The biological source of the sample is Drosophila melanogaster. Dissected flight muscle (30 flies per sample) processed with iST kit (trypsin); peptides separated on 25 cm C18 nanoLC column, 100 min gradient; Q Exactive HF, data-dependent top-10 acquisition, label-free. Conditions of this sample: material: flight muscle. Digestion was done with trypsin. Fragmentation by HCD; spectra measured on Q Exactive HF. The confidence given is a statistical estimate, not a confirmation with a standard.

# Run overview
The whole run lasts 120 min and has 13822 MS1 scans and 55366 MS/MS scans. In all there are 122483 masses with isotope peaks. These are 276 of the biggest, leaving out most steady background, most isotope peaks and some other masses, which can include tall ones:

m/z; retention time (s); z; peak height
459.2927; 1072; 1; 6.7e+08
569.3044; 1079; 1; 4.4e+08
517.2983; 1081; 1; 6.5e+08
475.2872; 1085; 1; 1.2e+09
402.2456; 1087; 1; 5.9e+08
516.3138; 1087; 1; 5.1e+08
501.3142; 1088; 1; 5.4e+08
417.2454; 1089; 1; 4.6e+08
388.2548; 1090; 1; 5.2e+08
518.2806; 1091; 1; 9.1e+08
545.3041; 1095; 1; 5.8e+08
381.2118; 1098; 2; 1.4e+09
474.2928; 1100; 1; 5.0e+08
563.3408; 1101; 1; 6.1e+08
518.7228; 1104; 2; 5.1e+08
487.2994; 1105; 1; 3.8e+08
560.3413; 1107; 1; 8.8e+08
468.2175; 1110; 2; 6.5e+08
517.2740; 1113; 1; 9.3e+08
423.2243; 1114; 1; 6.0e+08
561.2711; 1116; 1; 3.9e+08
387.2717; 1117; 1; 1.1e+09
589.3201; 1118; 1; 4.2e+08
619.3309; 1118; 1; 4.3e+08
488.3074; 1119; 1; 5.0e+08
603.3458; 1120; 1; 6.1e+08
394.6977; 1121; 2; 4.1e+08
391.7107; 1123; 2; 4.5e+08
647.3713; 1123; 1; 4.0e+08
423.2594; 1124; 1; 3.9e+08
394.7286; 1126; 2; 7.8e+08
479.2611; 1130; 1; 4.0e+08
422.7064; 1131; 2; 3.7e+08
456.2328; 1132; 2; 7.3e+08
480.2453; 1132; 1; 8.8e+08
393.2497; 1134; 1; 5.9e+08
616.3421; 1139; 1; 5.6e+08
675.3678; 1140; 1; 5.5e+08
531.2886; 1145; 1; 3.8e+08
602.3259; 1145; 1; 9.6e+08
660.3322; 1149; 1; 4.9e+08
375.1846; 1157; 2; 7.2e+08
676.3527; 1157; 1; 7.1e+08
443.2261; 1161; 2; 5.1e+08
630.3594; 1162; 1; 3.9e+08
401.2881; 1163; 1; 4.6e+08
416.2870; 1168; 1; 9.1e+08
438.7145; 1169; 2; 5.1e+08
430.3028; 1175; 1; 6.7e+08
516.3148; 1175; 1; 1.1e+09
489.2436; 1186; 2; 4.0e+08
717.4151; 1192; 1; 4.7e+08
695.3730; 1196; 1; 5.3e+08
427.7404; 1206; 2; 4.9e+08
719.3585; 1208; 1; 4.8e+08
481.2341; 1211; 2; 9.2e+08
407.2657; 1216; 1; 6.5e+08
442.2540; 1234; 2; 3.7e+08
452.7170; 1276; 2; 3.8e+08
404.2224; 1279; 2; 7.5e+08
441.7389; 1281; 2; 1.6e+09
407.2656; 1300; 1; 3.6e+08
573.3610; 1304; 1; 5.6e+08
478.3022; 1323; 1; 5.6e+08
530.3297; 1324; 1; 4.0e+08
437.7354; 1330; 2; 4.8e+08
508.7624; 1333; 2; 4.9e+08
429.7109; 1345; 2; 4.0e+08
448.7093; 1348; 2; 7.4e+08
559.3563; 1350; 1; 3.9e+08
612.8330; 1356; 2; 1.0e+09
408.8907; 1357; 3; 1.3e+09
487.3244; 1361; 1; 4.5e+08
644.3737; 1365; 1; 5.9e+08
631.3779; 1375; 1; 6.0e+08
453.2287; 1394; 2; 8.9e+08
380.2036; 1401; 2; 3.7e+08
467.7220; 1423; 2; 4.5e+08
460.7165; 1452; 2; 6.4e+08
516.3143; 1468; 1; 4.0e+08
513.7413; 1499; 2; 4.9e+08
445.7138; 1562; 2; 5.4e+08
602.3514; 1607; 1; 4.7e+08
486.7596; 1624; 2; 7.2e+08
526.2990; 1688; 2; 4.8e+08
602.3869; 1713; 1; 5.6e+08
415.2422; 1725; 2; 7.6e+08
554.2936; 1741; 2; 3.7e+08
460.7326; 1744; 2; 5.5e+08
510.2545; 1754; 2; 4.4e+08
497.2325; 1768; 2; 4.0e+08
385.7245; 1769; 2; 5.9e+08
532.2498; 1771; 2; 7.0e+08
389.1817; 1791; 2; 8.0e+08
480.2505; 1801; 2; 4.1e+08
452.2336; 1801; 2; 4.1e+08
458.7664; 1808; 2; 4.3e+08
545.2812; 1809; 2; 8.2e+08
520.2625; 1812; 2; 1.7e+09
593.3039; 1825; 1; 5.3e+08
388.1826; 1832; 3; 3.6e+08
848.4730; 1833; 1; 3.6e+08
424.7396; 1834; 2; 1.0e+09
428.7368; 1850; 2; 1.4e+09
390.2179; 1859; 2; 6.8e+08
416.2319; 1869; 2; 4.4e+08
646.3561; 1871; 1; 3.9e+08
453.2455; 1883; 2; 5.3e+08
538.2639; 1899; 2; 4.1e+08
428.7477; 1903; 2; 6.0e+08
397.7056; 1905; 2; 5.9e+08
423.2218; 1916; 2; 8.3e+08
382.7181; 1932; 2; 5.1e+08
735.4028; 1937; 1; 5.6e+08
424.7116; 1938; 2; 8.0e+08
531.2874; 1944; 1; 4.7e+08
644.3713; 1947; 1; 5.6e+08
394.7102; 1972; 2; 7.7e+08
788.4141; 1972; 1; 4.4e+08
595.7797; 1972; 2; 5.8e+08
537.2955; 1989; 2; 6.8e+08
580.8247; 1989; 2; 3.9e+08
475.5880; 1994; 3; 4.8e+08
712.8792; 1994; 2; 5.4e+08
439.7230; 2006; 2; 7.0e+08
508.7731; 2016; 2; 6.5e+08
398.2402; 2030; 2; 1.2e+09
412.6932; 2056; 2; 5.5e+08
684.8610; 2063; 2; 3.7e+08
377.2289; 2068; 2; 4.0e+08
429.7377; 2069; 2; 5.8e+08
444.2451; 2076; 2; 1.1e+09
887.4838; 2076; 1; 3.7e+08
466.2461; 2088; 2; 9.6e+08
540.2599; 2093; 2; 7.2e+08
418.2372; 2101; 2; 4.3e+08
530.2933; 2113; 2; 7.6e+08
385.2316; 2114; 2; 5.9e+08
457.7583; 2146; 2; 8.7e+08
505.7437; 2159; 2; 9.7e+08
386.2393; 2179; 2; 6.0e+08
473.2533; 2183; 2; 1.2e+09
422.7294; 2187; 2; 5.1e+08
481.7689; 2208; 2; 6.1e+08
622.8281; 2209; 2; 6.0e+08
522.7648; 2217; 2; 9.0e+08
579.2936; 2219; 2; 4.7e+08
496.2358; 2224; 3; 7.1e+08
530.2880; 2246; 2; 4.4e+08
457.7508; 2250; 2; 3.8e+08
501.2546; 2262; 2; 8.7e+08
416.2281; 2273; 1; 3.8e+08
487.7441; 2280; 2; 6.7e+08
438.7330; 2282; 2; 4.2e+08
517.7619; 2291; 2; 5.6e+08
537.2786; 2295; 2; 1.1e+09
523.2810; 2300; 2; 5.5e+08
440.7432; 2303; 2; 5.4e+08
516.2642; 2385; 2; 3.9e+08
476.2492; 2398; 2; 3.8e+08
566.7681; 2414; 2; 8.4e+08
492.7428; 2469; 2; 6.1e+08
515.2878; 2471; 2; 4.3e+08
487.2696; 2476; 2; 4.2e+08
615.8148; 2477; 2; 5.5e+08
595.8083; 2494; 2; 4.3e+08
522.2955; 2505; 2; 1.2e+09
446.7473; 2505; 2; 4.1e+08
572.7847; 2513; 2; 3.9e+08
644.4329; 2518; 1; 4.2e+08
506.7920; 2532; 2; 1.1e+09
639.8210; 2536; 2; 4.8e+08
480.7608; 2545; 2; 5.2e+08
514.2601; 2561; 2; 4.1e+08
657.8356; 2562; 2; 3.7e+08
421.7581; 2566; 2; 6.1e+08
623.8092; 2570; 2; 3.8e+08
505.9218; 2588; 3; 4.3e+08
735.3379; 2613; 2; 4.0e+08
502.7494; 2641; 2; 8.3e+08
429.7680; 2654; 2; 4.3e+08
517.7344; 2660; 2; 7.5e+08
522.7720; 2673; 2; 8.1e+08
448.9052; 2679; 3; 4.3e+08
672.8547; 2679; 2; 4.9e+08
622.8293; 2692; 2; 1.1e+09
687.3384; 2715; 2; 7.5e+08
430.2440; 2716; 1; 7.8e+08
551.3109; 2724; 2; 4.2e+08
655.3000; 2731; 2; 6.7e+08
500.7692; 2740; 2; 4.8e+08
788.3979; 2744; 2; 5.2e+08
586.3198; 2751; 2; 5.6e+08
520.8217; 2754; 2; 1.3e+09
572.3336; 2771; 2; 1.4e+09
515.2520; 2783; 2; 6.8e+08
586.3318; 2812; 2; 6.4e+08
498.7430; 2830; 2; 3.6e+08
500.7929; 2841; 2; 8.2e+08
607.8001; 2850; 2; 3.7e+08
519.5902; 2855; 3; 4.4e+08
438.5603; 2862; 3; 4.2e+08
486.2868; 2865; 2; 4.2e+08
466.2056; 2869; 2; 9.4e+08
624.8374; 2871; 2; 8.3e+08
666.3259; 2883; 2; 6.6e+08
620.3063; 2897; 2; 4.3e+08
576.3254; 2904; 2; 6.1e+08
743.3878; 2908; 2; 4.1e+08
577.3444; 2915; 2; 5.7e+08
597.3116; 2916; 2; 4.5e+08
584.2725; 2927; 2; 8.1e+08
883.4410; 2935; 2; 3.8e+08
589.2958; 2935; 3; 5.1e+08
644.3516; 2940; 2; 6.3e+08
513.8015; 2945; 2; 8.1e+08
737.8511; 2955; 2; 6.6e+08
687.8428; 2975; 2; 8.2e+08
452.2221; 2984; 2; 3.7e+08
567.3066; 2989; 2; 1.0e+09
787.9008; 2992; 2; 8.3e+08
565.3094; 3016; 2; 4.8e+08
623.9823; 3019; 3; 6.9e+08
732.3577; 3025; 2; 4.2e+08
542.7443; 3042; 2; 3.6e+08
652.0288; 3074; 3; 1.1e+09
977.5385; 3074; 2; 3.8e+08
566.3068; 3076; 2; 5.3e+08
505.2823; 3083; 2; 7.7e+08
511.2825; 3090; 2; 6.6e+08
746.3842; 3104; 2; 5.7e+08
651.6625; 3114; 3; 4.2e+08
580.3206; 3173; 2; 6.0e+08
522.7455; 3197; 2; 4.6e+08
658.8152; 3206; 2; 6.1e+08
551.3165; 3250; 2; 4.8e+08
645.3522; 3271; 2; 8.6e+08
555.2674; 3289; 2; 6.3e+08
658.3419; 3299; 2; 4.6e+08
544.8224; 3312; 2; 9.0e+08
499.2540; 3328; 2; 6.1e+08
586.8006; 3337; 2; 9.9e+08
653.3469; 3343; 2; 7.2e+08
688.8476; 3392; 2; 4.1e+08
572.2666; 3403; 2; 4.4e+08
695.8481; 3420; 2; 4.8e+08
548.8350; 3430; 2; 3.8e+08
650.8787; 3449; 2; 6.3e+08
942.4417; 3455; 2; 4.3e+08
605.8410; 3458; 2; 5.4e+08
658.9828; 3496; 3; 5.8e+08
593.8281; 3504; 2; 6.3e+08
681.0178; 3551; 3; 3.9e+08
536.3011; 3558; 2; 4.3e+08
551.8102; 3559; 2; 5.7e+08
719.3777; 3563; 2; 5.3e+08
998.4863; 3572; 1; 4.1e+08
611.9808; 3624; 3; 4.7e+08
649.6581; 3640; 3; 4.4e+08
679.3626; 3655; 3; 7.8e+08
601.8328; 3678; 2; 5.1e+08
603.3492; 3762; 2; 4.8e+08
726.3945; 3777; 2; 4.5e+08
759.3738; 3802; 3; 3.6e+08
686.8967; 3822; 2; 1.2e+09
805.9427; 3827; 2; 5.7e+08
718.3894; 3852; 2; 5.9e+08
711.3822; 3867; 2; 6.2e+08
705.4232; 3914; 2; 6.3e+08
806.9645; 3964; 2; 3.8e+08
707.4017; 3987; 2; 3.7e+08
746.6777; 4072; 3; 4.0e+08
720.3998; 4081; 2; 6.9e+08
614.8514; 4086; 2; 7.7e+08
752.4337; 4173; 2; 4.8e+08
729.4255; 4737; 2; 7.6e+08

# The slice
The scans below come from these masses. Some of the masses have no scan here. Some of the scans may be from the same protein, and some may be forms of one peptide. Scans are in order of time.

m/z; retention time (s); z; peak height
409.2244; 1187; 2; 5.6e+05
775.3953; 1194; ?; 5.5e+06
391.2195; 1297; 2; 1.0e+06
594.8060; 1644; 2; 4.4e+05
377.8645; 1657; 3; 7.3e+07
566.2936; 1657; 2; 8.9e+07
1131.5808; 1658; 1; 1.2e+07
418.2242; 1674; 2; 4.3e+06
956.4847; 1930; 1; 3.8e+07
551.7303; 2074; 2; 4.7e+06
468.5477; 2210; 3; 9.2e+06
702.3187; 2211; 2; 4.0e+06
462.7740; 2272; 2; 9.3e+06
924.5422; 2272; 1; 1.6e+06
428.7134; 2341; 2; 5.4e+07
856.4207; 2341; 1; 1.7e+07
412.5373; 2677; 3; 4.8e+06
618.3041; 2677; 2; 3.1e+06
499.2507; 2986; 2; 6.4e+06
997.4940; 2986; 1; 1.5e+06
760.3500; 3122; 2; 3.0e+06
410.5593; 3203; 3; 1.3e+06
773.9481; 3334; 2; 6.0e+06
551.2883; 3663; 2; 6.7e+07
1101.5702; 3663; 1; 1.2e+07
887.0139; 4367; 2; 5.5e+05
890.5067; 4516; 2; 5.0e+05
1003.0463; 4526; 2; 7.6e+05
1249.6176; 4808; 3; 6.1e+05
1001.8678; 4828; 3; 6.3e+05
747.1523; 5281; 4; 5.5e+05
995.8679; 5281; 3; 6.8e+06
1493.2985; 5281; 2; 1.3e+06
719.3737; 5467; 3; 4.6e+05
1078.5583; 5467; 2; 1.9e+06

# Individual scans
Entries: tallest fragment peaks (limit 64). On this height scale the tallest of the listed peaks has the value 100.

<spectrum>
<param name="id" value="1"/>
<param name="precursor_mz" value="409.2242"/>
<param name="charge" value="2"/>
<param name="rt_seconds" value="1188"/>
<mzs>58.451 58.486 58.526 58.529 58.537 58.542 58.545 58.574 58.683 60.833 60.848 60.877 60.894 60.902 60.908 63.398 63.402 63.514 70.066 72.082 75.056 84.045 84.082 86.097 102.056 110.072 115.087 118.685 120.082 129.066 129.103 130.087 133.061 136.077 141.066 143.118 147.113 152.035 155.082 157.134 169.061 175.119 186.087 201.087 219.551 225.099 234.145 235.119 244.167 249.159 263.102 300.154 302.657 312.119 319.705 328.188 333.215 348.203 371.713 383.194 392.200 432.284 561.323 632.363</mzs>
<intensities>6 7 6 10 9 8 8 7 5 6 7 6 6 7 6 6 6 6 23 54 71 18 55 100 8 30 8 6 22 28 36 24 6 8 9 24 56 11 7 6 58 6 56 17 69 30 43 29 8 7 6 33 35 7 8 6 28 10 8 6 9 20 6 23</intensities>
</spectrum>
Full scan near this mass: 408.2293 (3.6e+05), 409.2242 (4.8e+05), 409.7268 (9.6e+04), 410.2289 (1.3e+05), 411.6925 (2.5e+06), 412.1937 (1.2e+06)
Fragment ions: y1 at 147.113; y2 at 234.145; y3 at 333.215; y4 at 432.284; y5 at 561.323; y6 at 632.363; b2 at 186.087; y1-H2O at 129.103; y1-NH3 at 130.087; y7-H2O 2+ at 371.713; b2-NH3 at 169.061; int. AEV at 300.154; int. EVV at 328.188; V immonium at 72.082; E-H2O immonium at 84.045; K-NH3 immonium at 84.082; E immonium at 102.056
Candidates:
1) GQAEVVSK (prob. 99%)
From: Ribosome-releasing factor 2, mitochondrial (mRRF2, Q9VCX4)

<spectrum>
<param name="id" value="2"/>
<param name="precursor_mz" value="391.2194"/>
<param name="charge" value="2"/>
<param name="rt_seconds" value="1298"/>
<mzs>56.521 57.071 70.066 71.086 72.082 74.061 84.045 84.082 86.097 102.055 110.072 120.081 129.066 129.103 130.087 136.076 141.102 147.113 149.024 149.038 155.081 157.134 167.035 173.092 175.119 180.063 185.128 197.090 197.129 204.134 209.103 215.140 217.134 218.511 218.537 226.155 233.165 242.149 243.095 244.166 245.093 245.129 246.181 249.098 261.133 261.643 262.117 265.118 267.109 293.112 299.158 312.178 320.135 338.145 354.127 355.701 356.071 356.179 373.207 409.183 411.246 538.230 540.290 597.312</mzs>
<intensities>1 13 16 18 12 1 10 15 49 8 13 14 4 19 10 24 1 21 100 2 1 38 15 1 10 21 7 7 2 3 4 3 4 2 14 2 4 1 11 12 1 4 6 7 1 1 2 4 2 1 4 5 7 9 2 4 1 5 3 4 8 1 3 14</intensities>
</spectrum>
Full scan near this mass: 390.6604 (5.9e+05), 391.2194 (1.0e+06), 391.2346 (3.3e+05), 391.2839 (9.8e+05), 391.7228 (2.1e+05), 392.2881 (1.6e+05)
Fragment ions: y1 at 175.119; y2 at 312.178; y3 at 411.246; y4 at 540.290; y5 at 597.312; y5 2+ at 299.158; y6 2+ at 355.701; b2 at 185.128; b3 at 242.149; y4-H2O 2+ at 261.643; a2 at 157.134; V immonium at 72.082; E-H2O immonium at 84.045; L/I immonium at 86.097; E immonium at 102.055; H immonium at 110.072
Candidates:
1) ALGEVHR (prob. 99%)
From: Ribosome-releasing factor 2, mitochondrial (mRRF2, Q9VCX4)

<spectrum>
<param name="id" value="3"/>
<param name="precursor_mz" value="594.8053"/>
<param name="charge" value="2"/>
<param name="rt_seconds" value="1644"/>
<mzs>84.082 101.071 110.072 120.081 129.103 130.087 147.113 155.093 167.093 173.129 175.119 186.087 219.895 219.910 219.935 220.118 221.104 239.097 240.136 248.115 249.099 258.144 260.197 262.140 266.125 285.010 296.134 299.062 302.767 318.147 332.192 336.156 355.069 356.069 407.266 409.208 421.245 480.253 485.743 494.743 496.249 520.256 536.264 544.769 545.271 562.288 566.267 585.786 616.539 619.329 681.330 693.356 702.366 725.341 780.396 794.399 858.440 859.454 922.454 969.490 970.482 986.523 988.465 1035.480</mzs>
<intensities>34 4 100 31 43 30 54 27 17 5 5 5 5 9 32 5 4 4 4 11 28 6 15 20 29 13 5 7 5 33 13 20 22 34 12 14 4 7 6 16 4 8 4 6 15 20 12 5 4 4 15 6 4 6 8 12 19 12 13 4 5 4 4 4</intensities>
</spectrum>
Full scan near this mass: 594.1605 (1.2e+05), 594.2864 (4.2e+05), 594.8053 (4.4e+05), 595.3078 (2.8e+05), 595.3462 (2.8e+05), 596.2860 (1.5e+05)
Fragment ions: y1 at 147.113; y2 at 262.140; y3 at 409.208; y6 at 693.356; y7 at 794.399; y8 2+ at 494.743; y9 2+ at 545.271; b4 at 496.249; b6 at 681.330; b7 at 780.396; y1-H2O at 129.103; y1-NH3 at 130.087; y8-H2O at 970.482; y8-H2O 2+ at 485.743; y9-H2O 2+ at 536.264; a2 at 173.129; K-NH3 immonium at 84.082; Q immonium at 101.071; H immonium at 110.072; F immonium at 120.081
Candidates:
1) VTH(cam)TGQVFDK (prob. 75%)
2) anything else (prob. 25%)
From: NADH dehydrogenase [ubiquinone] iron-sulfur protein 6, mitochondrial (ND-13A, Q9VMU0), if the peptide is right

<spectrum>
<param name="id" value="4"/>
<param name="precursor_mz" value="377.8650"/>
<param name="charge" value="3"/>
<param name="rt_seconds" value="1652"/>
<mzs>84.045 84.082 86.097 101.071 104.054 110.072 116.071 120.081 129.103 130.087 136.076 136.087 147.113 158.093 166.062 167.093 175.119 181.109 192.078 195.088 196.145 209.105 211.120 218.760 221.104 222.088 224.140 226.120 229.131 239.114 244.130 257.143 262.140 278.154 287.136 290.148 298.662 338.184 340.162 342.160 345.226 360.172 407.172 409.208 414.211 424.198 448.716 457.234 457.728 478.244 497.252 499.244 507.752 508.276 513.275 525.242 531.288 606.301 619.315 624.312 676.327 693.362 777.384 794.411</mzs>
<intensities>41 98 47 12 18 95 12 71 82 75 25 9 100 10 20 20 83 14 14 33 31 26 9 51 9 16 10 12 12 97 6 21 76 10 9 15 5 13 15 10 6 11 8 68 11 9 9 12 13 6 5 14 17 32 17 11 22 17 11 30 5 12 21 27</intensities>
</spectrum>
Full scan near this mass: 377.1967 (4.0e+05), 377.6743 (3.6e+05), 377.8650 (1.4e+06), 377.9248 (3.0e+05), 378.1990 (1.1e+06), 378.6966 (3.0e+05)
Fragment ions: y1 at 147.113; y2 at 262.140; y3 at 409.208; y4 at 508.276; y6 at 693.362; y7 at 794.411; b3 at 338.184; b6 at 624.312; y1-H2O at 129.103; y1-NH3 at 130.087; y2-H2O at 244.130; y5-NH3 at 619.315; y6-NH3 at 676.327; y7-NH3 at 777.384; y8-H2O 2+ at 457.234; y8-NH3 2+ at 457.728; y9-H2O 2+ at 507.752; b5-H2O at 478.244; b6-H2O at 606.301; int. TH-CO at 211.120; int. TH-H2O at 221.104; int. TH at 239.114; int. TGQ at 287.136; int. THT at 340.162; int. HTGQ at 424.198; Q-NH3 immonium at 84.045; K-NH3 immonium at 84.082; Q immonium at 101.071; H immonium at 110.072; F immonium at 120.081
Candidates:
1) VTHTGQVFDK (prob. 99%)
From: NADH dehydrogenase [ubiquinone] iron-sulfur protein 6, mitochondrial (ND-13A, Q9VMU0)

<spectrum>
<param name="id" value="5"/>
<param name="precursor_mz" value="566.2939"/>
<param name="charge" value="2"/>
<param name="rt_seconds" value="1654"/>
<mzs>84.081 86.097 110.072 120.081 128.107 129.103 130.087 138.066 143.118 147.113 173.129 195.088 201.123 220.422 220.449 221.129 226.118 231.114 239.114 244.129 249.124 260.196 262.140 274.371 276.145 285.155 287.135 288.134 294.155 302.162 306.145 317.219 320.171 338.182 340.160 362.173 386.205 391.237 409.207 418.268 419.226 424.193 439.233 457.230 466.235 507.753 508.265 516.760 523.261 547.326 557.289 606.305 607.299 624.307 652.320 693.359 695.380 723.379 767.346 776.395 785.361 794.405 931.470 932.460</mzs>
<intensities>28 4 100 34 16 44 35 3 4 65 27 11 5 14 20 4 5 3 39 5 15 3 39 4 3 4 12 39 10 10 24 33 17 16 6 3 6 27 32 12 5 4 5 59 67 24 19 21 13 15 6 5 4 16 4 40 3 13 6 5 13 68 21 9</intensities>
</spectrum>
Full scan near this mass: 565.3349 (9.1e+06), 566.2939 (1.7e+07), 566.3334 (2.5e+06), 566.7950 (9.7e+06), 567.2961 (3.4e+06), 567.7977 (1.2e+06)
The same neutral mass as scan 4, at another charge and at about the same time. Recurring here: that scan's b3, b6, y1, y2, y3, y6 and y7.
Fragment ions: y1 at 147.113; y2 at 262.140; y3 at 409.207; y6 at 693.359; y7 at 794.405; y8 at 931.470; y8 2+ at 466.235; y9 2+ at 516.760; b2 at 201.123; b3 at 338.182; b4 at 439.233; b6 at 624.307; b7 at 723.379; y1-H2O at 129.103; y1-NH3 at 130.087; y2-H2O at 244.129; y7-H2O at 776.395; y8-H2O 2+ at 457.230; y9-H2O 2+ at 507.753; b3-H2O at 320.171; b6-H2O at 606.305; a2 at 173.129; a7 at 695.380; precursor-H2O 2+ at 557.289; int. TH at 239.114; int. GQV at 285.155; int. TGQ at 287.135; int. THT at 340.160; int. VFD at 362.173; int. TGQV at 386.205; int. HTGQ at 424.193; K-NH3 immonium at 84.081; H immonium at 110.072; F immonium at 120.081
Candidates:
1) VTHTGQVFDK (prob. 99%)
From: NADH dehydrogenase [ubiquinone] iron-sulfur protein 6, mitochondrial (ND-13A, Q9VMU0)

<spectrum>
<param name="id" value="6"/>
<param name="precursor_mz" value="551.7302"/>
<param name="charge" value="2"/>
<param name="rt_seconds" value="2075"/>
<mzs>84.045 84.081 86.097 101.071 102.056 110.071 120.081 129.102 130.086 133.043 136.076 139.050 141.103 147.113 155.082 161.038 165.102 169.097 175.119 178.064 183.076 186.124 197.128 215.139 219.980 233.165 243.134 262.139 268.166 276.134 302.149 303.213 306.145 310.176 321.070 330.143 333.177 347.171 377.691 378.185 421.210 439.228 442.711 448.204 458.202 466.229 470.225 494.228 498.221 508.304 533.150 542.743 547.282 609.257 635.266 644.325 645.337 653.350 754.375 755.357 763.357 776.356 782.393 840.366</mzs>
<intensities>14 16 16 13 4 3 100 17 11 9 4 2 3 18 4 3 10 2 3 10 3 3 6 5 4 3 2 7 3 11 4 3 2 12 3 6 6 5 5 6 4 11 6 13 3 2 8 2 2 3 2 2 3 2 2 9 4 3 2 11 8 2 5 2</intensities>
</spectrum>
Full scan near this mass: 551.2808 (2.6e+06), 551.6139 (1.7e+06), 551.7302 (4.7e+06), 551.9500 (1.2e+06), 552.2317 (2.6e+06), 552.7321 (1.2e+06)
Fragment ions: y1 at 147.113; y2 at 310.176; y5 at 653.350; y6 at 782.393; b2 at 321.070; y1-H2O at 129.102; y1-NH3 at 130.086; y3-H2O at 421.210; b4-H2O at 533.150; a1 at 133.043; E-H2O immonium at 84.045; K-NH3 immonium at 84.081; L/I immonium at 86.097; E immonium at 102.056; Y immonium at 136.076
Candidates:
1) C(cam)C(cam)ETLEYK (prob. 99%)
From: LD33138p (Mtx2, Q9VW58)

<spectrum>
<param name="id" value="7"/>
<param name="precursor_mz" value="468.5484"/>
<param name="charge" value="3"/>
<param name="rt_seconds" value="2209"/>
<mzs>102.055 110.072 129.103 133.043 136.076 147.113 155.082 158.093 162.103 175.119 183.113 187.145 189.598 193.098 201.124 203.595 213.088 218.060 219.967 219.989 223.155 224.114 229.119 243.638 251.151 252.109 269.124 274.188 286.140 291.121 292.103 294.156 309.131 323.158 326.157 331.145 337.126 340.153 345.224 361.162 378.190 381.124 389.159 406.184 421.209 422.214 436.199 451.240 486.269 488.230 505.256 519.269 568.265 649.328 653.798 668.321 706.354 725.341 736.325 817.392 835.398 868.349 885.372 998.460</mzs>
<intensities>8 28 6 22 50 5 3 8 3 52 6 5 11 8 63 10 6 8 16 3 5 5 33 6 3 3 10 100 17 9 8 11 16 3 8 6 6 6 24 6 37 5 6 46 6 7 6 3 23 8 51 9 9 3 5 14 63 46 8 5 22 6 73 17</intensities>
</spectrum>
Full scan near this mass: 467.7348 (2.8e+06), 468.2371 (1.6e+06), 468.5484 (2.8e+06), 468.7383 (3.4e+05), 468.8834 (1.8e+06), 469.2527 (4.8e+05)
Fragment ions: y1 at 175.119; y3 at 345.224; y4 at 505.256; y5 at 668.321; y6 at 725.341; y7 at 885.372; y8 at 998.460; y9 2+ at 568.265; y11 2+ at 653.798; y11 3+ at 436.199; b2 at 155.082; b3 at 269.124; b4 at 406.184; b4 2+ at 203.595; b5 at 519.269; b6 2+ at 340.153; b7 at 736.325; y1-NH3 at 158.093; y4-NH3 at 488.230; y7-NH3 at 868.349; b4-NH3 at 389.159; b6-H2O 2+ at 331.145; a4 at 378.190; int. C(cam)G at 218.060; int. HI-CO at 223.155; int. NH-CO at 224.114; int. HI at 251.151; int. NH at 252.109; int. GNH at 309.131; int. C(cam)GY at 381.124; int. GNHI at 422.214; H immonium at 110.072; C(cam) immonium at 133.043; Y immonium at 136.076
Candidates:
1) PGNHIC(cam)GYC(cam)GLR (prob. 99%)
From: NADH dehydrogenase [ubiquinone] iron-sulfur protein 6, mitochondrial (ND-13A, Q9VMU0)

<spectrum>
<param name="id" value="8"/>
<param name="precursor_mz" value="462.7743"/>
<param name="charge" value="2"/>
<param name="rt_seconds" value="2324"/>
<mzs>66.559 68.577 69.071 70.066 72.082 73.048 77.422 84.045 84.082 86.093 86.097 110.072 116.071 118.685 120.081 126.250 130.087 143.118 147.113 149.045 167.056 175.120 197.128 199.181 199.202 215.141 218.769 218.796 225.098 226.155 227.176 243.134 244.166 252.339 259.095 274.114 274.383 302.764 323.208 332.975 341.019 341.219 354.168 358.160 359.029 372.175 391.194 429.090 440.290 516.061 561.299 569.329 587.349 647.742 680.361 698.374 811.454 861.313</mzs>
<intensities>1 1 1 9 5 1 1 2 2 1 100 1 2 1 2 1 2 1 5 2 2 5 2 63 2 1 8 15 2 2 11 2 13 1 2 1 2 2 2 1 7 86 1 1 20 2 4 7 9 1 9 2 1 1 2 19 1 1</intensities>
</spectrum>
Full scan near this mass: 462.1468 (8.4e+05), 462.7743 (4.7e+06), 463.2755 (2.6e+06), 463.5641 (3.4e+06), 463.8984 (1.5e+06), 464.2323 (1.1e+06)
Fragment ions: y1 at 147.113; y2 at 244.166; y3 at 341.219; y4 at 440.290; y5 at 569.329; y6 at 698.374; y7 at 811.454; b2 at 227.176; y1-NH3 at 130.087; y2-H2O at 226.155; y3-H2O at 323.208; y6-H2O at 680.361; a2 at 199.181; int. VP at 197.128; int. IE-CO at 215.141; int. IE at 243.134; int. EE at 259.095; int. IEE-H2O at 354.168; int. EEV at 358.160; int. IEE at 372.175; P immonium at 70.066; V immonium at 72.082; E-H2O immonium at 84.045; K-NH3 immonium at 84.082; L/I immonium at 86.097
Candidates:
1) LIEEVPPK (prob. 99%)
From: NADH dehydrogenase [ubiquinone] iron-sulfur protein 6, mitochondrial (ND-13A, Q9VMU0)

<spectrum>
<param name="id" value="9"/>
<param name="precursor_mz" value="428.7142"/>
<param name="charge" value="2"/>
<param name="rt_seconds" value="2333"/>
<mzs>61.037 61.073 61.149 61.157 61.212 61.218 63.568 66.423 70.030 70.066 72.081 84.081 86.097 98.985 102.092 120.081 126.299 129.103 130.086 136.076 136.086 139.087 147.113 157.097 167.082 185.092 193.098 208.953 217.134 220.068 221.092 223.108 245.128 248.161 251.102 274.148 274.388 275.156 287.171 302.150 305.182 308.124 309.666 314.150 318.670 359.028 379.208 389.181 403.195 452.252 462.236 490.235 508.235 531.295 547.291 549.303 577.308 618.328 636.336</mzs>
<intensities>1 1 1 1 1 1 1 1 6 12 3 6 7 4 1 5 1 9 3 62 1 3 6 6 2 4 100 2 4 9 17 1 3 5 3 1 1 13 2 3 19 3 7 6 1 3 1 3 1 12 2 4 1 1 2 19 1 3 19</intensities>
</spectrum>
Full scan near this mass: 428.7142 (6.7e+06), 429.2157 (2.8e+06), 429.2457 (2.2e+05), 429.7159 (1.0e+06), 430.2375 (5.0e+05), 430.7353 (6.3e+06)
Fragment ions: y1 at 147.113; y2 at 248.161; y3 at 305.182; y4 at 452.252; y5 at 549.303; y5 2+ at 275.156; y6 at 636.336; y6 2+ at 318.670; b2 at 221.092; b3 at 308.124; y1-H2O at 129.103; y1-NH3 at 130.086; y3-H2O at 287.171; y5-H2O at 531.295; y6-H2O at 618.328; y6-H2O 2+ at 309.666; a2 at 193.098; int. SP-CO at 157.097; int. SP-H2O at 167.082; int. SP at 185.092; int. PF-CO at 217.134; int. YS-CO at 223.108; int. PF at 245.128; int. YS at 251.102; int. PFG at 302.150; int. SPFG at 389.181; P immonium at 70.066; K-NH3 immonium at 84.081; F immonium at 120.081; Y immonium at 136.076
Candidates:
1) GYSPFGTK (prob. 99%)
From: Probable NADH dehydrogenase [ubiquinone] iron-sulfur protein 7, mitochondrial (ND-20, Q9VXK7)

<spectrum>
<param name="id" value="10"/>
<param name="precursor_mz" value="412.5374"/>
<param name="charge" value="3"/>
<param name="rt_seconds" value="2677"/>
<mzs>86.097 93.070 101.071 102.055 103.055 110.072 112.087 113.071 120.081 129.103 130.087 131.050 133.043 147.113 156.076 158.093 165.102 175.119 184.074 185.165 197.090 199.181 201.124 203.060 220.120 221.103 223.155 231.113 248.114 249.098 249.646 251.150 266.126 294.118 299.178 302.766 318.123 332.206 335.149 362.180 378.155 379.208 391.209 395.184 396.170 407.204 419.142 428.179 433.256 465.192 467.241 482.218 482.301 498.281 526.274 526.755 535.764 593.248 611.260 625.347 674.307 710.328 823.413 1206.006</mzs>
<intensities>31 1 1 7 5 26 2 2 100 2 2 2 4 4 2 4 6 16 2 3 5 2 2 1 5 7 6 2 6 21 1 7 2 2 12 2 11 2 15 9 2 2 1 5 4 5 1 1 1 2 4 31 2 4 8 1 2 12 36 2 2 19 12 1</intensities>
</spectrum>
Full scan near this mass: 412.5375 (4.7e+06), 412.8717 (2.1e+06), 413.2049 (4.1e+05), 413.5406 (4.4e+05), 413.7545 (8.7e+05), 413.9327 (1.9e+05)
Fragment ions: y1 at 175.119; y2 at 335.149; y3 at 482.218; y4 at 611.260; y5 at 710.328; y6 at 823.413; b4 at 526.274; b5 at 625.347; y1-NH3 at 158.093; y2-NH3 at 318.123; y3-NH3 at 465.192; y4-H2O at 593.248; y8-H2O 2+ at 535.764; b3-H2O at 395.184; b3-NH3 at 396.170; a4 at 498.281; int. HL-CO at 223.155; int. HL at 251.150; int. QH at 266.126; int. QHL at 379.208; L/I immonium at 86.097; Q immonium at 101.071; E immonium at 102.055; H immonium at 110.072; R-NH3 immonium at 112.087; F immonium at 120.081; C(cam) immonium at 133.043
Candidates:
1) FQHLVEFC(cam)R (prob. 99%)
From: LD33138p (Mtx2, Q9VW58)

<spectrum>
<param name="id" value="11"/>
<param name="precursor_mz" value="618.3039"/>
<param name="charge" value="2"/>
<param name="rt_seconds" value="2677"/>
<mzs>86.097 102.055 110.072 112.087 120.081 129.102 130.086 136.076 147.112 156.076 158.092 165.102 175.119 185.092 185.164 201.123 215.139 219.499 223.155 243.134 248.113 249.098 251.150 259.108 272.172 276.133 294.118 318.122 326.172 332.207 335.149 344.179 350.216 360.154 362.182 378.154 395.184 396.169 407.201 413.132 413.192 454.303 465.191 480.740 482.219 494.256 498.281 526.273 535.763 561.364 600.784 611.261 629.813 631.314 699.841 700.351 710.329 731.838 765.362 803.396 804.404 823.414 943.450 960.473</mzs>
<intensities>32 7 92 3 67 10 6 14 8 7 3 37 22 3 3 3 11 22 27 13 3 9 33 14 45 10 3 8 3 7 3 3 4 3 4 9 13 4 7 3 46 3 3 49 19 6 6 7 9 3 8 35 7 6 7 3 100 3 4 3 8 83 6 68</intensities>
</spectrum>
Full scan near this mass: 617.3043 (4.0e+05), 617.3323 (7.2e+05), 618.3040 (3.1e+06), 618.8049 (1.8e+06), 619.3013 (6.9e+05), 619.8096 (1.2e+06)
The same neutral mass as scan 10, at another charge and at about the same time. The peaks in common include that scan's b4, y1, y2, y3, y4, y5 and y6.
Fragment ions: y1 at 175.119; y2 at 335.149; y3 at 482.219; y4 at 611.261; y5 at 710.329; y6 at 823.414; y7 at 960.473; y7 2+ at 480.740; b2 at 276.133; b3 at 413.192; b4 at 526.273; y1-NH3 at 158.092; y2-NH3 at 318.122; y3-NH3 at 465.191; y7-NH3 at 943.450; y8-H2O 2+ at 535.763; b2-NH3 at 259.108; b3-H2O at 395.184; b3-NH3 at 396.169; a4 at 498.281; int. HL-CO at 223.155; int. HL at 251.150; int. HLV at 350.216; L/I immonium at 86.097; E immonium at 102.055; H immonium at 110.072; R-NH3 immonium at 112.087; F immonium at 120.081
Candidates:
1) FQHLVEFC(cam)R (prob. 99%)
From: LD33138p (Mtx2, Q9VW58)

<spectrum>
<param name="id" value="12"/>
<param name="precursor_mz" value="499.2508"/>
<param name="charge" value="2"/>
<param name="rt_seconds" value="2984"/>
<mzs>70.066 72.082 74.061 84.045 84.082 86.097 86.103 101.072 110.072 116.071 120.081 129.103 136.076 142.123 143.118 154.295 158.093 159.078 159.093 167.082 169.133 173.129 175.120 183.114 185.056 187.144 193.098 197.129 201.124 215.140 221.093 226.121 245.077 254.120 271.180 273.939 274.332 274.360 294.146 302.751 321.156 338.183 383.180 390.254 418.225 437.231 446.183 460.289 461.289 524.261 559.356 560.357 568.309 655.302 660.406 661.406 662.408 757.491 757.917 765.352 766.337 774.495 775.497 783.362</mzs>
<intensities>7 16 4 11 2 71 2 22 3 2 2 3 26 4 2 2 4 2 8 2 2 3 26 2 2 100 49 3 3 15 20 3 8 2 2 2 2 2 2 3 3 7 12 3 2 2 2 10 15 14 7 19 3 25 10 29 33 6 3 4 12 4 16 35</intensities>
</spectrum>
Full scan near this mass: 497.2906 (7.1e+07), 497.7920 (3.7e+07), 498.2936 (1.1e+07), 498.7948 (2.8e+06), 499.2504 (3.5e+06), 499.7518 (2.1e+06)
Fragment ions: y1 at 175.120; y2 at 338.183; y3 at 524.261; y4 at 655.302; y5 at 783.362; b2 at 215.140; y1-NH3 at 158.093; y2-NH3 at 321.156; y5-NH3 at 766.337; b2-H2O at 197.129; a1 at 74.061; a2 at 187.144; int. QMW at 446.183; Q-NH3 immonium at 84.045; L/I immonium at 86.097; Q immonium at 101.072; Y immonium at 136.076; W immonium at 159.093
Candidates:
1) TLQMWYR (prob. 99%)
From: Probable NADH dehydrogenase [ubiquinone] iron-sulfur protein 7, mitochondrial (ND-20, Q9VXK7)

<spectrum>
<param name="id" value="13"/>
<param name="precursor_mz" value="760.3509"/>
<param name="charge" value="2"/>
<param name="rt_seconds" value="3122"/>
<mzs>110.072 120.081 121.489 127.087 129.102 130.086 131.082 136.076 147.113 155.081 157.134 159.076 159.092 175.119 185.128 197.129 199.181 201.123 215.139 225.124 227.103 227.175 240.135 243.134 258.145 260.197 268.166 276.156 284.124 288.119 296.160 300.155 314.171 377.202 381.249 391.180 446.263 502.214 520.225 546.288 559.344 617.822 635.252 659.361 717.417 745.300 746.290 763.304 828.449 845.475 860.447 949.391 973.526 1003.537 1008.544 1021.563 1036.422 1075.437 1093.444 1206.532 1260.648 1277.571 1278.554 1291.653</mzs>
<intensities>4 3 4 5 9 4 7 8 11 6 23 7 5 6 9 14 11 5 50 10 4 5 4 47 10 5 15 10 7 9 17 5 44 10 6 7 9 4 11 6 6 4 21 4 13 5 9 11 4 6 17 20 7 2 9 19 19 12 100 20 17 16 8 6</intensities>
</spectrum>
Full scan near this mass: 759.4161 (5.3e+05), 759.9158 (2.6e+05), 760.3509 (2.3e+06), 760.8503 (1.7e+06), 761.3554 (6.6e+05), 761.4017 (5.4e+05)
Fragment ions: y1 at 147.113; y2 at 276.156; y3 at 391.180; y4 at 520.225; y5 at 635.252; y6 at 763.304; y7 at 949.391; y8 at 1036.422; y9 at 1093.444; y10 at 1206.532; y11 at 1277.571; b2 at 243.134; b3 at 314.171; y1-H2O at 129.102; y1-NH3 at 130.086; y2-H2O at 258.145; y4-H2O at 502.214; y6-H2O at 745.300; y6-NH3 at 746.290; y9-H2O at 1075.437; b2-H2O at 225.124; b3-H2O at 296.160; a2 at 215.139; int. LA-CO at 157.134; int. LA at 185.128; W immonium at 159.092
Candidates:
1) ELAIGSWQDEDEK (prob. 99%)
From: LD33138p (Mtx2, Q9VW58)

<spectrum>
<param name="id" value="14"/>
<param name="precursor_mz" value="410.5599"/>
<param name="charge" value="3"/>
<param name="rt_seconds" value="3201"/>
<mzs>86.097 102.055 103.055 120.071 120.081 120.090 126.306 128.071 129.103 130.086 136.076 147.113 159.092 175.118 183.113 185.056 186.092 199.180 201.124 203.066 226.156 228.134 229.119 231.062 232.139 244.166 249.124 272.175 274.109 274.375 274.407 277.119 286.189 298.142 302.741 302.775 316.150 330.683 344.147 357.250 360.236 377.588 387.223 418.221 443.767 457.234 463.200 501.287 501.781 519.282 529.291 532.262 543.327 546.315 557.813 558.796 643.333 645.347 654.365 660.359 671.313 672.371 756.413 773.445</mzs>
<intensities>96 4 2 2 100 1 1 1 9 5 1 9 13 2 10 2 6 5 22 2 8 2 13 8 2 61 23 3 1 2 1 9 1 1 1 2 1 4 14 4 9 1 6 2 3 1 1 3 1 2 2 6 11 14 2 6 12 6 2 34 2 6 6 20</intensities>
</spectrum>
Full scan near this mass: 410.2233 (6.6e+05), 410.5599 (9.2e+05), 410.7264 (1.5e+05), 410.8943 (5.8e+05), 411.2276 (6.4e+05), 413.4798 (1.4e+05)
Fragment ions: y1 at 147.113; y3 at 360.236; y4 at 546.315; y5 at 660.359; y5 2+ at 330.683; y6 at 773.445; y6 2+ at 387.223; y7 2+ at 443.767; y8 2+ at 501.287; y9 2+ at 558.796; b2 at 229.119; b3 at 344.147; b4 at 457.234; y1-H2O at 129.103; y1-NH3 at 130.086; y2-NH3 at 286.189; y4-NH3 at 529.291; y5-NH3 at 643.333; y6-NH3 at 756.413; a2 at 201.124; a3 at 316.150; int. DD-CO at 203.066; int. LN at 228.134; int. DD at 231.062; L/I immonium at 86.097; W immonium at 159.092
Candidates:
1) LDDLLNWGRK (prob. 99%)
From: Probable NADH dehydrogenase [ubiquinone] iron-sulfur protein 7, mitochondrial (ND-20, Q9VXK7)

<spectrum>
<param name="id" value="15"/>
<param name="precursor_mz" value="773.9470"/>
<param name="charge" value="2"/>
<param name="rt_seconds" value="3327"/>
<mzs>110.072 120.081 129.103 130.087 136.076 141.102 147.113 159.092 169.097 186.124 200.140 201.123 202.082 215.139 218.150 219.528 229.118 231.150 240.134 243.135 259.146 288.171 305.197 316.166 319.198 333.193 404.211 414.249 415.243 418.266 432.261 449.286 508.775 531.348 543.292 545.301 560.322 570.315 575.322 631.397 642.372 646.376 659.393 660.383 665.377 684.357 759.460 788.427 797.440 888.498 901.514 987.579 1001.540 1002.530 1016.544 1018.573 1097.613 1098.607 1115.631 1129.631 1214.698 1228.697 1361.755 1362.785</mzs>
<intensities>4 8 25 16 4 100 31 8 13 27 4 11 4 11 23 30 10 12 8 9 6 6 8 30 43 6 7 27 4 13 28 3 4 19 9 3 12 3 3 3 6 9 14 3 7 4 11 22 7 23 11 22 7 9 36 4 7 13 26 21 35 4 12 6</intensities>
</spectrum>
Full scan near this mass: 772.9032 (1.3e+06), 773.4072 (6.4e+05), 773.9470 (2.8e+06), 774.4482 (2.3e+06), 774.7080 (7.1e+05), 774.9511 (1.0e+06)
Fragment ions: none made
Candidates: unknown

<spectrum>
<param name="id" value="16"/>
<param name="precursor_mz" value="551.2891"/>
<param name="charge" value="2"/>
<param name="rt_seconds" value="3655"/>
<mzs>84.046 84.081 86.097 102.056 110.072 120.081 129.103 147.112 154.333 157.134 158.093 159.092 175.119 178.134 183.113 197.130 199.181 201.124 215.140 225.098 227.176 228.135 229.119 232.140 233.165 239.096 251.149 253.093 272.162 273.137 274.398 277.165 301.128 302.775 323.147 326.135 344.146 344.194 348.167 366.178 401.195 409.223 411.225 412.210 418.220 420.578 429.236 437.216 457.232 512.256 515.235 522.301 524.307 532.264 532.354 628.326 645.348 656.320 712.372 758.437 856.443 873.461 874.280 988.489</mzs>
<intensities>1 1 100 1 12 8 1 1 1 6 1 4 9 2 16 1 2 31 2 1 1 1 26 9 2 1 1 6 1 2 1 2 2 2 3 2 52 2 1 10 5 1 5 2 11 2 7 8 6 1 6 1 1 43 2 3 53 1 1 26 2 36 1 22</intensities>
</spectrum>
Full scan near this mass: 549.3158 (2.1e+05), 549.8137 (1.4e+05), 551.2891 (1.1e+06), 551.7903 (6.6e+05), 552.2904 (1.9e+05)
Against scan 14, the neutral mass is about 128.09 Da lighter. The peaks in common include scan 14's b2, b3 and b4. Shifted by that mass: that scan's y3 to 232.140 (y2 here), y4 to 418.220 (y3 here), y5 to 532.264 (y4 here), y6 to 645.348 (y5 here).
Fragment ions: y1 at 175.119; y2 at 232.140; y3 at 418.220; y4 at 532.264; y5 at 645.348; y6 at 758.437; y7 at 873.461; y8 at 988.489; b2 at 229.119; b3 at 344.146; b4 at 457.232; y1-NH3 at 158.093; y3-NH3 at 401.195; y4-NH3 at 515.235; y5-NH3 at 628.326; y7-NH3 at 856.443; b3-H2O at 326.135; a2 at 201.124; a4 at 429.236; int. LL-CO at 199.181; int. LL at 227.176; int. LN at 228.135; int. NW-CO at 273.137; int. NW at 301.128; L/I immonium at 86.097; W immonium at 159.092
Candidates:
1) LDDLLNWGR (prob. 99%)
From: Probable NADH dehydrogenase [ubiquinone] iron-sulfur protein 7, mitochondrial (ND-20, Q9VXK7)

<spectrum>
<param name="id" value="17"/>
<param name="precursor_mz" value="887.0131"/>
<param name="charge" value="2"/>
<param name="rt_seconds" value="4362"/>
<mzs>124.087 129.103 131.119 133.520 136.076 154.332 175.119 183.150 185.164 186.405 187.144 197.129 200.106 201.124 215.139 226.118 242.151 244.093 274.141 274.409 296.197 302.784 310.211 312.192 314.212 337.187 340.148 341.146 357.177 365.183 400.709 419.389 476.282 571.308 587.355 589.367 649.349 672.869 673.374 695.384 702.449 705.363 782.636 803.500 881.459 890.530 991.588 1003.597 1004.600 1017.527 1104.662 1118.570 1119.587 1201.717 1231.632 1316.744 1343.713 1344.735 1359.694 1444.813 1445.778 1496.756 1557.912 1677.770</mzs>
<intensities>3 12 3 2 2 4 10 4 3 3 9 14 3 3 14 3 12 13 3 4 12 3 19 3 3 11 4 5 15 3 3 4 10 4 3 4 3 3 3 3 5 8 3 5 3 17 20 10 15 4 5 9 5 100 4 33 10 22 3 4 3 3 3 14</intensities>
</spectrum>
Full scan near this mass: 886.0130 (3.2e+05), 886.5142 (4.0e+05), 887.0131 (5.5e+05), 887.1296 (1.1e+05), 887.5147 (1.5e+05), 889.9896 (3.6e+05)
Fragment ions: y1 at 175.119; y4 at 476.282; y5 at 589.367; y6 at 702.449; y7 at 803.500; y8 at 890.530; y10 at 1104.662; y11 at 1201.717; y12 at 1316.744; y13 at 1444.813; b2 at 215.139; b5 at 571.308; b2-H2O at 197.129; b3-H2O at 310.211; a2 at 187.144; int. TV at 201.124; int. LQ at 242.151; int. QD at 244.093; int. PLT at 312.192; int. QDP at 341.146; int. LQD at 357.177
Candidates:
1) LTLQDPLTSTLLTTVR at M+1 (prob. 99%)
From: rRNA methyltransferase 3, mitochondrial (CG14100, Q9VW14)

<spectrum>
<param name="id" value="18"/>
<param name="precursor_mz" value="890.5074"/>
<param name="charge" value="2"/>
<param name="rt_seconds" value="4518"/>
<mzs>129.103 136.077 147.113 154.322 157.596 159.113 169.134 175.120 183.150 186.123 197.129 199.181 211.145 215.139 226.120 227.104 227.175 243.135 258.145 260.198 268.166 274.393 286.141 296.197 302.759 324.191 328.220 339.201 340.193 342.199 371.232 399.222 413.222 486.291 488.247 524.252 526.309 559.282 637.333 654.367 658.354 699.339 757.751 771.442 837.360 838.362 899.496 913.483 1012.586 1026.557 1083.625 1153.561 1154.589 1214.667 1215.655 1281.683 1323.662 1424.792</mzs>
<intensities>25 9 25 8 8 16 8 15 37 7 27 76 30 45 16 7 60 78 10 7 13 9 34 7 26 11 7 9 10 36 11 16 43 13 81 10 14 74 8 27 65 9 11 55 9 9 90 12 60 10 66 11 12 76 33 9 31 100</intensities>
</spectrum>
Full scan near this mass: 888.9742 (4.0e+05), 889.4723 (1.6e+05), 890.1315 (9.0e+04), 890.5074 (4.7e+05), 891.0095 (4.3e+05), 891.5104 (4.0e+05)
Fragment ions: y1 at 175.120; y4 at 488.247; y5 at 559.282; y6 at 658.354; y7 at 771.442; y8 at 899.496; y9 at 1012.586; y10 at 1083.625; y11 at 1214.667; y13 at 1424.792; b2 at 227.175; a2 at 199.181; a3 at 328.220; int. PI-CO at 183.150; int. PI at 211.145; int. LE-CO at 215.139; int. EP at 227.104; int. LE at 243.135; int. VAP at 268.166; int. PIMA at 413.222; int. PIMAL at 526.309; int. PIMALQ at 654.367
Candidates:
1) LLEPIMALQIVAPSER (prob. 99%)
From: Ribosome-releasing factor 2, mitochondrial (mRRF2, Q9VCX4)

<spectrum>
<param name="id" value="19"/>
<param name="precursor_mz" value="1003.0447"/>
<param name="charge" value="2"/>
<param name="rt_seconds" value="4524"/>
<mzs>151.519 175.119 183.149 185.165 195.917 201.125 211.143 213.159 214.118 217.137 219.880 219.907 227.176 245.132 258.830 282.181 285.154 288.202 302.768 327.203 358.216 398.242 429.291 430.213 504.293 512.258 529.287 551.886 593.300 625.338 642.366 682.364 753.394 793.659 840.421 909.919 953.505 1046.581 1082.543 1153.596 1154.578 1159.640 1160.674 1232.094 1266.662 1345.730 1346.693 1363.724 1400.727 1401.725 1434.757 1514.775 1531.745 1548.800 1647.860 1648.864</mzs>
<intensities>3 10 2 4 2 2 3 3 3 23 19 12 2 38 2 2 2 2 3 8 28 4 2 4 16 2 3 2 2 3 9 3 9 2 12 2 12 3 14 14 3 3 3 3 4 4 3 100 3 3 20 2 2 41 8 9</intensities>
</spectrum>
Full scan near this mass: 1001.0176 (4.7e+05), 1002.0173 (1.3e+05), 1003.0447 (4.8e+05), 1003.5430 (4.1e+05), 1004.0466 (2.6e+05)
Fragment ions: y1 at 175.119; y2 at 288.202; y7 at 753.394; y8 at 840.421; y9 at 953.505; y10 at 1082.543; y11 at 1153.596; y12 at 1266.662; y13 at 1363.724; y13 2+ at 682.364; y14 at 1434.757; y15 at 1548.800; y16 at 1647.860; b2 at 245.132; b3 at 358.216; b6 at 642.366; y13-NH3 at 1346.693; b6-NH3 at 625.338; a2 at 217.137; int. PL-CO at 183.149; int. LV-CO at 185.165; int. LS at 201.125; int. PL at 211.143; int. LV at 213.159; int. VN at 214.118; int. IL at 227.176; int. APL at 282.181; int. VNA at 285.154; int. LVN at 327.203; int. LVNA at 398.242; y16 M+1 at 1648.864
Candidates:
1) MILVNAPLAELSGYSSALR (prob. 99%)
From: Ribosome-releasing factor 2, mitochondrial (mRRF2, Q9VCX4)

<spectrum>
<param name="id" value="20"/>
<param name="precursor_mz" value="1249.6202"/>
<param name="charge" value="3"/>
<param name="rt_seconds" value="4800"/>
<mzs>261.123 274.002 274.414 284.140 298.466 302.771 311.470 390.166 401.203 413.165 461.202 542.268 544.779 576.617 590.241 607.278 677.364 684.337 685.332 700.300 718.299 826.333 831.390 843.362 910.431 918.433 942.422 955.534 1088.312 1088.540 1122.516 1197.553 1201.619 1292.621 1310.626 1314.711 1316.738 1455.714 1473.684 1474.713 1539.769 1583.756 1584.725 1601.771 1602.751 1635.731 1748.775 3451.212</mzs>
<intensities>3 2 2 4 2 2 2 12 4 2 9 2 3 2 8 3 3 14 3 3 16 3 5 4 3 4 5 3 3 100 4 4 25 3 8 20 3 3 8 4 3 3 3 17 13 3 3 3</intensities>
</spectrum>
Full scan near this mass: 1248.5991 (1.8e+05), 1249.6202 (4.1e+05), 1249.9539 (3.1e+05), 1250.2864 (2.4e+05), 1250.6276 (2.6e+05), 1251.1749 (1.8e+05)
Fragment ions: y6 at 677.364; y10 at 1088.540; y10 2+ at 544.779; y11 at 1201.619; y12 at 1314.711; b4 at 401.203; b6 at 684.337; b8 at 910.431; b11 at 1197.553; b12 at 1310.626; b13 at 1473.684; b14 at 1601.771; y26-NH3 2+ at 1474.713; b12-H2O at 1292.621; b14-H2O at 1583.756; b14-NH3 at 1584.725; int. PY at 261.123; int. PW at 284.140; int. PYE at 390.166; int. PEDA at 413.165; int. PYEA at 461.202
Candidates:
1) LSAEPWPEDATLYQPYEAEQILLPENASC(cam)LAVK at M+1 (prob. 90%)
From: LD33138p (Mtx2, Q9VW58)

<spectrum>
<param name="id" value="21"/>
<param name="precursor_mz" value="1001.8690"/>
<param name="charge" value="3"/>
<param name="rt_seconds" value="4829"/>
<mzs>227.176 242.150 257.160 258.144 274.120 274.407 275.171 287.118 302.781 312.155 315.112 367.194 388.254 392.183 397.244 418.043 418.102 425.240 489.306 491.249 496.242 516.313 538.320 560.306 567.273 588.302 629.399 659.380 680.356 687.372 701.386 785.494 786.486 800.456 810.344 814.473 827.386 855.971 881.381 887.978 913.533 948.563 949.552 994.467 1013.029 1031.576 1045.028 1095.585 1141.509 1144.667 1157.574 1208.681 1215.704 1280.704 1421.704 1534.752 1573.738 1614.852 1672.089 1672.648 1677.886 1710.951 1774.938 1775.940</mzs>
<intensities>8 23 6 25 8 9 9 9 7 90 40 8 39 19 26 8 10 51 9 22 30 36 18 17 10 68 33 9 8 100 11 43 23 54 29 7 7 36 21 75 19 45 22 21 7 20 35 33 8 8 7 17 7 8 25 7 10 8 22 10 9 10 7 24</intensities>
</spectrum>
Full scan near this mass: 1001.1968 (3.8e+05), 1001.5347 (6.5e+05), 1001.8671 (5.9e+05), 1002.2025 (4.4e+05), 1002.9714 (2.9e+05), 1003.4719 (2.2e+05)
Fragment ions: y2 at 275.171; y3 at 388.254; y4 at 516.313; y5 at 629.399; y7 at 785.494; y8 at 948.563; y9 at 1095.585; y10 at 1208.681; y15 at 1677.886; y16 at 1774.938; y16 2+ at 887.978; y19 2+ at 1045.028; b2 at 227.176; b5 at 538.320; b7 at 814.473; b8 at 913.533; y2-H2O at 257.160; y2-NH3 at 258.144; y10-CH4SO at 1144.667; y11-CH4SO at 1215.704; y16-CH4SO at 1710.951; y16-CH4SO 2+ at 855.971; y19-CH4SO 2+ at 1013.029; int. PVD at 312.155; int. PGC(cam) at 315.112; int. PPTA at 367.194; int. DIY at 392.183; int. IPVD at 425.240; int. VDIY at 491.249; int. PPTAE at 496.242; int. PPTAEA at 567.273; int. PVDIY at 588.302; int. PVDIYV at 687.372; y16 M+1 at 1775.940
Candidates:
1) IIPVDIYVPGC(cam)PPTAEALM(ox)YGVLQLQK at M+2 (prob. 99%)
From: Probable NADH dehydrogenase [ubiquinone] iron-sulfur protein 7, mitochondrial (ND-20, Q9VXK7)

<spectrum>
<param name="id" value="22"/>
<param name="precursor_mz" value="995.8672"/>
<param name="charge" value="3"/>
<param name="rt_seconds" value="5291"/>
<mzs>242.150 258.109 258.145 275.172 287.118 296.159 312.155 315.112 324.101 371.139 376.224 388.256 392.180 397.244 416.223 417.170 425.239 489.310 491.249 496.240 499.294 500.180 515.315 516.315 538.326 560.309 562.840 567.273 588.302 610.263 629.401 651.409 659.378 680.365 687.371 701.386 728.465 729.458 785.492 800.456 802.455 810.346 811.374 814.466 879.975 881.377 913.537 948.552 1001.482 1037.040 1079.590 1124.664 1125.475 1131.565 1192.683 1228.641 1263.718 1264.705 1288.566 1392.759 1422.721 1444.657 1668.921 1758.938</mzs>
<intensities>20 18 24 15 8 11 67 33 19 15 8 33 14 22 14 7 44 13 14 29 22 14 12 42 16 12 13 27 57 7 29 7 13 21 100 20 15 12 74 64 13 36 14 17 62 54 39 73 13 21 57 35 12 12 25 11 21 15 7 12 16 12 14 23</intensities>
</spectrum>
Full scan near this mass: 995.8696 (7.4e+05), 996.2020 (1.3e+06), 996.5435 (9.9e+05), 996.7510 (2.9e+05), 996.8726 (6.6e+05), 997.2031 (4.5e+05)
Fragment ions: y2 at 275.172; y3 at 388.256; y4 at 516.315; y5 at 629.401; y6 at 728.465; y7 at 785.492; y8 at 948.552; y9 at 1079.590; y10 at 1192.683; y11 at 1263.718; y12 at 1392.759; y16 at 1758.938; y16 2+ at 879.975; y19 2+ at 1037.040; b5 at 538.326; b6 at 651.409; b7 at 814.466; b8 at 913.537; y2-NH3 at 258.145; y4-NH3 at 499.294; int. PPT at 296.159; int. PVD at 312.155; int. PGC(cam) at 315.112; int. IYV at 376.224; int. DIY at 392.180; int. IPVD at 425.239; int. VDIY at 491.249; int. PPTAE at 496.240; int. PVDIY at 588.302; int. PGC(cam)PPT at 610.263; int. PVDIYV at 687.371
Candidates:
1) IIPVDIYVPGC(cam)PPTAEALMYGVLQLQK (prob. 99%)
From: Probable NADH dehydrogenase [ubiquinone] iron-sulfur protein 7, mitochondrial (ND-20, Q9VXK7)

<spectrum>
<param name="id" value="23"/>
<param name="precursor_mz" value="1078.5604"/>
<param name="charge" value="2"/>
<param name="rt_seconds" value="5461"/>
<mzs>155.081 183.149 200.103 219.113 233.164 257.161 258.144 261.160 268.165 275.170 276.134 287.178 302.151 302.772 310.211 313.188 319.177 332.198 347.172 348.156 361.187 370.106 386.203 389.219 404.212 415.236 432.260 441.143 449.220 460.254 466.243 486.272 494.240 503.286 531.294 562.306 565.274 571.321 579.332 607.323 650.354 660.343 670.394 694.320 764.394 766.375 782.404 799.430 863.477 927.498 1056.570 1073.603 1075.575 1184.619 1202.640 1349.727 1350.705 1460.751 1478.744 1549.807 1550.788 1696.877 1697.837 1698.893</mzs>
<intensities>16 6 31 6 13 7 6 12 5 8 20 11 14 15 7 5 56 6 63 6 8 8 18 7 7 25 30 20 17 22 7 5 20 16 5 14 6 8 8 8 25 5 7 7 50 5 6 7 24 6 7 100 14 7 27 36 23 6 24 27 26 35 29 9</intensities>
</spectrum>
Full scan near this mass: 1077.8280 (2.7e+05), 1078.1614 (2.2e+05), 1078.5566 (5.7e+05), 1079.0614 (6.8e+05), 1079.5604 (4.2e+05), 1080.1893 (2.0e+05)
Fragment ions: y2 at 275.170; y3 at 404.212; y4 at 503.286; y5 at 650.354; y6 at 764.394; y7 at 863.477; y9 at 1073.603; y10 at 1202.640; y11 at 1349.727; y12 at 1478.744; y13 at 1549.807; y14 at 1696.877; b3 at 200.103; b4 at 347.172; b5 at 460.254; b6 at 607.323; y2-H2O at 257.161; y2-NH3 at 258.144; y3-H2O at 386.203; y9-NH3 at 1056.570; y10-H2O at 1184.619; y12-H2O at 1460.751; b7-H2O at 660.343; a4 at 319.177; a5 at 432.260; a6 at 579.332; int. AF at 219.113; int. FI-CO at 233.164; int. FI at 261.160; int. GAF at 276.134; int. PIV at 310.211; int. AFI at 332.198; int. FAE at 348.156; int. VNF at 361.187; int. GAFI at 389.219; int. PIVNF at 571.321; int. PIVNFV at 670.394
Candidates:
1) AGAFIFAEFEPIVNFVEQK (prob. 99%)
From: LD33138p (Mtx2, Q9VW58)

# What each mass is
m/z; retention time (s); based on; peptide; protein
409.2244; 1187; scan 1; GQAEVVSK; mRRF2
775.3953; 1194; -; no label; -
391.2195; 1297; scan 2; ALGEVHR; mRRF2
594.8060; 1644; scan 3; VTH(cam)TGQVFDK (uncertain); ND-13A, if the peptide is right
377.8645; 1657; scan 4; VTHTGQVFDK; ND-13A
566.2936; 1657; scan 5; VTHTGQVFDK; ND-13A
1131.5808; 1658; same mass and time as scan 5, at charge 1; VTHTGQVFDK; ND-13A
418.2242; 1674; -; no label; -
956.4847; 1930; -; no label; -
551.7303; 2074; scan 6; C(cam)C(cam)ETLEYK; Mtx2
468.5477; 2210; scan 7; PGNHIC(cam)GYC(cam)GLR; ND-13A
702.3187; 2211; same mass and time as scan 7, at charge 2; PGNHIC(cam)GYC(cam)GLR; ND-13A
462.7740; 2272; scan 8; LIEEVPPK; ND-13A
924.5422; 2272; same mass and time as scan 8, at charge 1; LIEEVPPK; ND-13A
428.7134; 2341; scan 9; GYSPFGTK; ND-20
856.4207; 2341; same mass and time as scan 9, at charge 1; GYSPFGTK; ND-20
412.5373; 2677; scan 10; FQHLVEFC(cam)R; Mtx2
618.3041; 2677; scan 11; FQHLVEFC(cam)R; Mtx2
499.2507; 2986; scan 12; TLQMWYR; ND-20
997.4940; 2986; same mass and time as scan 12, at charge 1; TLQMWYR; ND-20
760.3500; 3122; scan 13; ELAIGSWQDEDEK; Mtx2
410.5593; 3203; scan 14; LDDLLNWGRK; ND-20
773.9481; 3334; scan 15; no label; -
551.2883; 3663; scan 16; LDDLLNWGR; ND-20
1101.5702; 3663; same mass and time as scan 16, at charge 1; LDDLLNWGR; ND-20
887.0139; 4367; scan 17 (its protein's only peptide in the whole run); LTLQDPLTSTLLTTVR at M+1; CG14100 (rests on one peptide)
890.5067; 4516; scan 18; LLEPIMALQIVAPSER; mRRF2
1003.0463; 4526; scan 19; MILVNAPLAELSGYSSALR; mRRF2
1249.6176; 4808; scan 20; LSAEPWPEDATLYQPYEAEQILLPENASC(cam)LAVK at M+1; Mtx2
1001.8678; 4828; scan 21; IIPVDIYVPGC(cam)PPTAEALM(ox)YGVLQLQK at M+2; ND-20
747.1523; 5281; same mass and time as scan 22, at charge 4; IIPVDIYVPGC(cam)PPTAEALMYGVLQLQK; ND-20
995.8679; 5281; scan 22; IIPVDIYVPGC(cam)PPTAEALMYGVLQLQK; ND-20
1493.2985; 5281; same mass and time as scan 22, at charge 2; IIPVDIYVPGC(cam)PPTAEALMYGVLQLQK; ND-20
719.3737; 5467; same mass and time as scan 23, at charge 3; AGAFIFAEFEPIVNFVEQK; Mtx2
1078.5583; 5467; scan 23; AGAFIFAEFEPIVNFVEQK; Mtx2

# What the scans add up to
- Scans 1, 2, 18 and 19: 4 peptides of Ribosome-releasing factor 2, mitochondrial (mRRF2, Q9VCX4). These scans cover residues 62-68, 360-367, 645-660 and 687-705 of its 740 residues.
- Scans 4, 5, 7 and 8: 3 peptides of NADH dehydrogenase [ubiquinone] iron-sulfur protein 6, mitochondrial (ND-13A, Q9VMU0). These scans cover residues 39-48, 71-78 and 106-117 of its 126 residues. Scan 3 may belong here too.
- Scans 6, 10, 11, 13, 20 and 23: 5 peptides of LD33138p (Mtx2, Q9VW58). These scans cover residues 15-47, 82-113, 194-201 and 247-255 of its 269 residues.
- Scans 9, 12, 14, 16, 21 and 22: 5 peptides of Probable NADH dehydrogenase [ubiquinone] iron-sulfur protein 7, mitochondrial (ND-20, Q9VXK7). These scans cover residues 56-63, 75-84, 181-207 and 214-220 of its 221 residues.